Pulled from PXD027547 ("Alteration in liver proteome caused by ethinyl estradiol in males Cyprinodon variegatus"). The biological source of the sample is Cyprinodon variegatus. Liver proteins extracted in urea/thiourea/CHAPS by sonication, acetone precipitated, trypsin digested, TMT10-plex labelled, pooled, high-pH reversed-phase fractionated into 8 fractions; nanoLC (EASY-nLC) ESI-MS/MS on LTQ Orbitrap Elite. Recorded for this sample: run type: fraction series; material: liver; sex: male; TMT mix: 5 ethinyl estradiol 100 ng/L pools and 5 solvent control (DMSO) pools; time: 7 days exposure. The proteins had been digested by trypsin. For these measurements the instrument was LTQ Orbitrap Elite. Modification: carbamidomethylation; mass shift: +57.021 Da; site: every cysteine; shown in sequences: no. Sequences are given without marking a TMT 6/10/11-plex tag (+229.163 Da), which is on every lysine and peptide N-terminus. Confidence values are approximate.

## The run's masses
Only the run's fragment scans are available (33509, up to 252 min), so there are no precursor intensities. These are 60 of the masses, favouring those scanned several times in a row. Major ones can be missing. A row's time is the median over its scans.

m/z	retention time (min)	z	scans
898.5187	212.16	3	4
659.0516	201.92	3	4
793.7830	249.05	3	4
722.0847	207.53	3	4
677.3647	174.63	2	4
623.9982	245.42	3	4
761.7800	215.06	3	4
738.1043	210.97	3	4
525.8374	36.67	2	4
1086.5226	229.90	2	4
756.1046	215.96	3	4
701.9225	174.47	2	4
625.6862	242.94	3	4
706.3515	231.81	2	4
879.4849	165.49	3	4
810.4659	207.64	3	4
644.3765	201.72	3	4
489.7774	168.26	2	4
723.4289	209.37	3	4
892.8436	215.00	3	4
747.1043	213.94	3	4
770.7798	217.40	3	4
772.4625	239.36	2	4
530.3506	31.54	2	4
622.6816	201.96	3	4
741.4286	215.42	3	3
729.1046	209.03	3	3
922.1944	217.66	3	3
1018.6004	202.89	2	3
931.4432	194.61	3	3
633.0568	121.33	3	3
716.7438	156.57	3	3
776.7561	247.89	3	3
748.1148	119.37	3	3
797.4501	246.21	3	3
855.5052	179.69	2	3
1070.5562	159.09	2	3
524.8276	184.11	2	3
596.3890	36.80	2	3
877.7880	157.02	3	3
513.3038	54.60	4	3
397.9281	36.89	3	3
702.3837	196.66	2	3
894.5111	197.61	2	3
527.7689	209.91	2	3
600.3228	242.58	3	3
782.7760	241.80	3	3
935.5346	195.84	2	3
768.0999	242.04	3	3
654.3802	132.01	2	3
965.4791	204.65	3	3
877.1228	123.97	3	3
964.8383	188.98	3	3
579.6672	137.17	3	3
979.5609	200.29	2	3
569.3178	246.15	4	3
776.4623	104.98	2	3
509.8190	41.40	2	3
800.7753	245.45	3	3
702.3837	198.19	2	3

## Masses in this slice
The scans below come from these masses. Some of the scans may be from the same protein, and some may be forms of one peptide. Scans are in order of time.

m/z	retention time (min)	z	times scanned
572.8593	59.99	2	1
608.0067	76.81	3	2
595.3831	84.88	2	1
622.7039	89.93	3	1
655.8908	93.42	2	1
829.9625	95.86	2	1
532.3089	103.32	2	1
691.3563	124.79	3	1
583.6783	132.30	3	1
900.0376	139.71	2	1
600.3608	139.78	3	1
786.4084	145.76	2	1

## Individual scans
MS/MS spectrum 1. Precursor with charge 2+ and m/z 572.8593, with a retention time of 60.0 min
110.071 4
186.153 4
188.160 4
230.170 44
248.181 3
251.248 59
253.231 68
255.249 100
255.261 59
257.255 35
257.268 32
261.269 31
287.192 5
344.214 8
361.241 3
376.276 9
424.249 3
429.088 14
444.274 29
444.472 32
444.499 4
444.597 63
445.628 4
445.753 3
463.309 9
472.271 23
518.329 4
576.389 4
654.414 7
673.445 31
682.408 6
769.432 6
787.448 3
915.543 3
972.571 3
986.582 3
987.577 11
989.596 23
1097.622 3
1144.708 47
Possible identities:
  GGQPLSK (99%)
Protein: Superoxide dismutase copper chaperone (A0A3Q2FVL3)
Fragment matches:
mz,ion
230.170,cleaved tag
287.192,b1
344.214,b2
376.276,y1
444.274,a3
463.309,y2
472.271,b3
576.389,y3
654.414,a5
673.445,y4
682.408,b5
1144.708,prec

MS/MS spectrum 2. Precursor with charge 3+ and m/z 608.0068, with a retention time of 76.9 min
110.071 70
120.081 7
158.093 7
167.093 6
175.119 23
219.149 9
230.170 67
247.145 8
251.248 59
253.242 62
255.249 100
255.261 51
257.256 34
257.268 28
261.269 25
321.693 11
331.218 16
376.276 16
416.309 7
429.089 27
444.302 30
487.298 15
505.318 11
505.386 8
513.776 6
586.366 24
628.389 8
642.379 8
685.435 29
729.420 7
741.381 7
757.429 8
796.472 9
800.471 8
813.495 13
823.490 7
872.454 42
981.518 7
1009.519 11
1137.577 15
Possible identities:
  TLPSEDHQVVAVAAR (99%)
Protein: Trans-1,2-dihydrobenzene-1,2-diol dehydrogenase (A0A3Q2DB55)
Fragment matches:
mz,ion
110.071,imm H
158.093,y1-NH3
175.119,y1
230.170,cleaved tag
331.218,b1
416.309,a2
444.302,b2
487.298,y5
586.366,y6
628.389,b4
685.435,y7
757.429,b5
796.472,y8-NH3
813.495,y8
872.454,b6
981.518,a7
1009.519,b7
1137.577,b8

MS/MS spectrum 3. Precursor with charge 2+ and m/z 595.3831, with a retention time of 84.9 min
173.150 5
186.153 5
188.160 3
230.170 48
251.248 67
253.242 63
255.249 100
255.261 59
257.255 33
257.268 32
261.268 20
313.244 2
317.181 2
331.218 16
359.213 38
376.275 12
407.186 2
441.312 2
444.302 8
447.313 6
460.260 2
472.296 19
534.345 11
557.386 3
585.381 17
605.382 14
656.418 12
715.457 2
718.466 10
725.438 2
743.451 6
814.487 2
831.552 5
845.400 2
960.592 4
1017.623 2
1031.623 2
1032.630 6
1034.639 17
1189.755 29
Possible identities:
  EILASAK (99%)
Protein: Trans-1,2-dihydrobenzene-1,2-diol dehydrogenase (A0A3Q2DB55)
Fragment matches:
mz,ion
230.170,cleaved tag
331.218,a1
359.213,b1
376.275,y1
444.302,a2
447.313,y2
472.296,b2
534.345,y3
557.386,a3
585.381,b3
605.382,y4
656.418,b4
715.457,a5
718.466,y5
725.438,b5-H2O
743.451,b5
814.487,b6
831.552,y6
1189.755,prec

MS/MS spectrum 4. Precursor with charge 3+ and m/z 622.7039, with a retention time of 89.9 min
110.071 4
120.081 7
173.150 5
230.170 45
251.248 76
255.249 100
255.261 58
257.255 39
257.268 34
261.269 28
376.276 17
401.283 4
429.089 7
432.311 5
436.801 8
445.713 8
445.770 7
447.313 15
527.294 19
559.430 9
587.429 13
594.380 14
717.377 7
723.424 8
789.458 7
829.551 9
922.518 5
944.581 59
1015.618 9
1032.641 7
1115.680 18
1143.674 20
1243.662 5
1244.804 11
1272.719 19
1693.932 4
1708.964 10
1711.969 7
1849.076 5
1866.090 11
Possible identities:
  KLEDAQEFAK (99%)
Protein: Trans-1,2-dihydrobenzene-1,2-diol dehydrogenase (A0A3Q2DB55)
Fragment matches:
mz,ion
120.081,imm F
230.170,cleaved tag
376.276,y1
447.313,y2
559.430,a1
587.429,b1
594.380,y3
723.424,y4
829.551,b3
922.518,y6
944.581,b4
1015.618,b5
1115.680,a6
1143.674,b6
1272.719,b7
1866.090,prec

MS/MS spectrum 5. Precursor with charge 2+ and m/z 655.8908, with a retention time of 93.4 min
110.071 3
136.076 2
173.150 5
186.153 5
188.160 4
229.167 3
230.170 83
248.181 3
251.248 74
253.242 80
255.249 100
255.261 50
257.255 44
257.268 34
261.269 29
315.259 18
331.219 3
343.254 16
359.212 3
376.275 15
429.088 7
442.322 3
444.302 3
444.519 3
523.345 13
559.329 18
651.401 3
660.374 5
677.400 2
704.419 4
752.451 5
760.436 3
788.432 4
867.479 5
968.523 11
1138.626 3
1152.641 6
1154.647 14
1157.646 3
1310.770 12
Possible identities:
  ITDTQFK (99%)
Protein: CTAGE family member 5, ER export factor (A0A3Q2DNC1)
Fragment matches:
mz,ion
230.170,cleaved tag
315.259,a1
343.254,b1
376.275,y1
444.302,b2
523.345,y2
559.329,b3
651.401,y3
660.374,b4
752.451,y4
760.436,a5
788.432,b5
867.479,y5
968.523,y6
1310.770,prec

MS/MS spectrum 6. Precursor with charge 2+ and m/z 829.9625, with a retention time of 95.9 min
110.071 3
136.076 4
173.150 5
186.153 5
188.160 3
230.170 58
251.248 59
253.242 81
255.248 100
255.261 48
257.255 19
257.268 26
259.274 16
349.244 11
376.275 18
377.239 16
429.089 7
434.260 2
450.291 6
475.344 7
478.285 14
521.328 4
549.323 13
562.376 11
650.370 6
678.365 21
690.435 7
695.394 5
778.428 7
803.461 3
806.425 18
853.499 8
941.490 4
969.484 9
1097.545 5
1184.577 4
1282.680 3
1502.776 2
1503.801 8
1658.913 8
Possible identities:
  FTAEQYQSVK (99%)
Protein: Putative protein-lysine deacylase ABHD14B (A0A3Q2FK39)
Fragment matches:
mz,ion
136.076,imm Y
230.170,cleaved tag
349.244,a1
376.275,y1
377.239,b1
450.291,a2
475.344,y2
478.285,b2
521.328,a3
549.323,b3
562.376,y3
650.370,a4
678.365,b4
690.435,y4
778.428,a5
806.425,b5
853.499,y5
941.490,a6
969.484,b6
1097.545,b7
1184.577,b8
1282.680,y9
1658.913,prec

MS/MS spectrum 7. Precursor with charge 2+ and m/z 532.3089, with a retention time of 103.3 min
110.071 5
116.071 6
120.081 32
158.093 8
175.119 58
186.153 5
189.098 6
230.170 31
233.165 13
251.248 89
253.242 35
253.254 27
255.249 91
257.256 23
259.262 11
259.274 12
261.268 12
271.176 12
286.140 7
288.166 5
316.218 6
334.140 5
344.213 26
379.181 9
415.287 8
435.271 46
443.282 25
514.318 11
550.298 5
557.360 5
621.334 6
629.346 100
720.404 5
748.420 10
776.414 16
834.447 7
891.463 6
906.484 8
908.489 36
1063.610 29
Possible identities:
  NVADFIR (99%)
Protein: Carboxypeptidase B (A0A3Q2G073)
Fragment matches:
mz,ion
120.081,imm F
158.093,y1-NH3
175.119,y1
230.170,cleaved tag
271.176,y2-NH3
286.140,VAD internal
316.218,a1
334.140,ADF internal
344.213,b1
415.287,a2
435.271,y3
443.282,b2
514.318,b3
550.298,y4
621.334,y5
629.346,b4
720.404,y6
748.420,a5
776.414,b5
1063.610,prec

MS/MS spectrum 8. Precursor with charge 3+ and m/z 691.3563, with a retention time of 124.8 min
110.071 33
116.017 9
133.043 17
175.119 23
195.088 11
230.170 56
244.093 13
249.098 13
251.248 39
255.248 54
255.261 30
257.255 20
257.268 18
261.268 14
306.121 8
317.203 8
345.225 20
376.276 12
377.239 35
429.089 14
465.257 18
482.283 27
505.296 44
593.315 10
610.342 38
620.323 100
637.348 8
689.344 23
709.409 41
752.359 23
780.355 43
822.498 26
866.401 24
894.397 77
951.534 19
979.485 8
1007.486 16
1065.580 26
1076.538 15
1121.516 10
Possible identities:
  FQDCNLNELVQHGLR (99%)
Protein: Proteasome subunit alpha type-1 (A0A3Q2D331)
Fragment matches:
mz,ion
110.071,imm H
133.043,imm C(cam)
175.119,y1
195.088,HG internal
230.170,cleaved tag
244.093,QD internal
345.225,y3
377.239,b1
465.257,y4-NH3
482.283,y4
505.296,b2
593.315,y5-NH3
610.342,y5
620.323,b3
709.409,y6
752.359,a4
780.355,b4
822.498,y7
866.401,a5
894.397,b5
951.534,y8
979.485,a6
1007.486,b6
1065.580,y9
1121.516,b7

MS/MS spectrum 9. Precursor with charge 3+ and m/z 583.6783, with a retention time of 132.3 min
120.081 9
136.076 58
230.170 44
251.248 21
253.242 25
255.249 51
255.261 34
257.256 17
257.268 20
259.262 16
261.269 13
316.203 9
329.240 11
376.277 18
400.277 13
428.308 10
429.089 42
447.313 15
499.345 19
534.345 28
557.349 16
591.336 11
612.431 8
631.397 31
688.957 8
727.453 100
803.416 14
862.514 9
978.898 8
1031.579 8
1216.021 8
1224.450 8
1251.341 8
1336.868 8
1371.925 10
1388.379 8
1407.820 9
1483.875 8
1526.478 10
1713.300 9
Possible identities:
  VAVLDYVEPSAK (99%)
Protein: thioredoxin-disulfide reductase (NADPH) (A0A3Q2DX38)
Fragment matches:
mz,ion
136.076,imm Y
230.170,cleaved tag
316.203,y4^2
329.240,b1
376.277,y1
400.277,b2
447.313,y2
499.345,b3
534.345,y3
612.431,b4
631.397,y4
727.453,b5

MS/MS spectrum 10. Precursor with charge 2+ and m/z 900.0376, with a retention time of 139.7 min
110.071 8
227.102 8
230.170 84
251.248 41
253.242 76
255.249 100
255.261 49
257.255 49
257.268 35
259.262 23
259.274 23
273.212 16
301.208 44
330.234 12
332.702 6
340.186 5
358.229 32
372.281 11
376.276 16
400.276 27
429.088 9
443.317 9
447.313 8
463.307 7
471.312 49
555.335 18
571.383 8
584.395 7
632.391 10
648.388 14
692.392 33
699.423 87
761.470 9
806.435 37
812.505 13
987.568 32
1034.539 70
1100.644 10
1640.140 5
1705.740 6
Possible identities:
  AVALDLPELGQSK (99%)
Protein: Putative protein-lysine deacylase ABHD14B (A0A3Q2FK39)
Fragment matches:
mz,ion
230.170,cleaved tag
273.212,a1
301.208,b1
340.186,LPE internal
372.281,a2
376.276,y1
400.276,b2
443.317,a3
463.307,y2
471.312,b3
584.395,b4
648.388,y4
699.423,b5
761.470,y5
812.505,b6
987.568,y7
1100.644,y8

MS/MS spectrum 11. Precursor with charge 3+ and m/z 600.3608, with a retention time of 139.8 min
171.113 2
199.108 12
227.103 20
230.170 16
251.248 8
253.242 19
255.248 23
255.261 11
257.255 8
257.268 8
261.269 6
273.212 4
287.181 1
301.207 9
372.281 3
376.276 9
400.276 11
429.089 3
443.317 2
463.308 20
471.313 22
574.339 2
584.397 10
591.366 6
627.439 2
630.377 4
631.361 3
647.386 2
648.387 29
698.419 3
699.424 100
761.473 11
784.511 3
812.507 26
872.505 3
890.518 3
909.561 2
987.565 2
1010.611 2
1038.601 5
The same neutral mass as scan 10, in a different charge state and at about the same time. Recurring here: that scan's b4, b5, b6, y1, y2, y4, y5 and y7.
Possible identities:
  AVALDLPELGQSK (99%)
Protein: Putative protein-lysine deacylase ABHD14B (A0A3Q2FK39)
Fragment matches:
mz,ion
171.113,VA internal
199.108,PE-CO internal
227.103,PE internal
230.170,cleaved tag
273.212,a1
287.181,y3-H2O^2
301.207,b1
372.281,a2
376.276,y1
400.276,b2
443.317,a3
463.308,y2
471.313,b3
574.339,y3-NH3
584.397,b4
591.366,y3
630.377,y4-H2O
631.361,y4-NH3
648.387,y4
699.424,b5
761.473,y5
784.511,a6
812.507,b6
872.505,y6-H2O
890.518,y6
909.561,b7
987.565,y7
1010.611,a8
1038.601,b8

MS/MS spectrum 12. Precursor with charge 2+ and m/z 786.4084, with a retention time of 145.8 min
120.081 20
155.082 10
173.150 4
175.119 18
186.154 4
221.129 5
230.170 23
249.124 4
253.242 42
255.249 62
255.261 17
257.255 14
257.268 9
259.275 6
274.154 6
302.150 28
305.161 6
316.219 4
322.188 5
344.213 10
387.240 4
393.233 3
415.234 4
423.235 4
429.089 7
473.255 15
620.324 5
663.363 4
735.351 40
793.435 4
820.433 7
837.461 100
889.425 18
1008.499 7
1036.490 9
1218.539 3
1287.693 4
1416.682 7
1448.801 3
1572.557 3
Possible identities:
  NEFDPGFITFR (99%)
Protein: Intelectin 1 (A0A3Q2DX12)
Fragment matches:
mz,ion
120.081,imm F
155.082,PG internal
175.119,y1
221.129,TF-CO internal
230.170,cleaved tag
249.124,TF internal
302.150,PGF internal
305.161,y2-NH3
316.219,a1
322.188,y2
344.213,b1
415.234,PGFI internal
423.235,y3
473.255,b2
620.324,b3
735.351,b4
820.433,y7-NH3
837.461,y7
889.425,b6
1008.499,a7
1036.490,b7

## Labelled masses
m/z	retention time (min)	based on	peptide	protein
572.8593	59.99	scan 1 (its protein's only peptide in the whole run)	GGQPLSK	Superoxide dismutase copper chaperone (A0A3Q2FVL3) (rests on one peptide)
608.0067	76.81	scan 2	TLPSEDHQVVAVAAR	Trans-1,2-dihydrobenzene-1,2-diol dehydrogenase (A0A3Q2DB55)
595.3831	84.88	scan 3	EILASAK	Trans-1,2-dihydrobenzene-1,2-diol dehydrogenase (A0A3Q2DB55)
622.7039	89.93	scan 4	KLEDAQEFAK	Trans-1,2-dihydrobenzene-1,2-diol dehydrogenase (A0A3Q2DB55)
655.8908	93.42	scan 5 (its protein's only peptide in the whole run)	ITDTQFK	CTAGE family member 5, ER export factor (A0A3Q2DNC1) (rests on one peptide)
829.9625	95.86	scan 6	FTAEQYQSVK	Putative protein-lysine deacylase ABHD14B (A0A3Q2FK39)
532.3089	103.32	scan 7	NVADFIR	Carboxypeptidase B (A0A3Q2G073)
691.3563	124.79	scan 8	FQDCNLNELVQHGLR	Proteasome subunit alpha type-1 (A0A3Q2D331)
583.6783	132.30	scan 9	VAVLDYVEPSAK	thioredoxin-disulfide reductase (NADPH) (A0A3Q2DX38)
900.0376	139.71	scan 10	AVALDLPELGQSK	Putative protein-lysine deacylase ABHD14B (A0A3Q2FK39)
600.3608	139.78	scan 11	AVALDLPELGQSK	Putative protein-lysine deacylase ABHD14B (A0A3Q2FK39)
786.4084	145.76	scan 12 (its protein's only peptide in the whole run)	NEFDPGFITFR	Intelectin 1 (A0A3Q2DX12) (rests on one peptide)

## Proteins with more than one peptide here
- Scans 2, 3 and 4: 3 peptides of Trans-1,2-dihydrobenzene-1,2-diol dehydrogenase (A0A3Q2DB55). These scans cover residues 23-47 and 108-114 of its 333 residues.
- Scans 6, 10 and 11: 2 peptides of Putative protein-lysine deacylase ABHD14B (A0A3Q2FK39). These scans cover residues 65-77 and 143-152 of its 211 residues.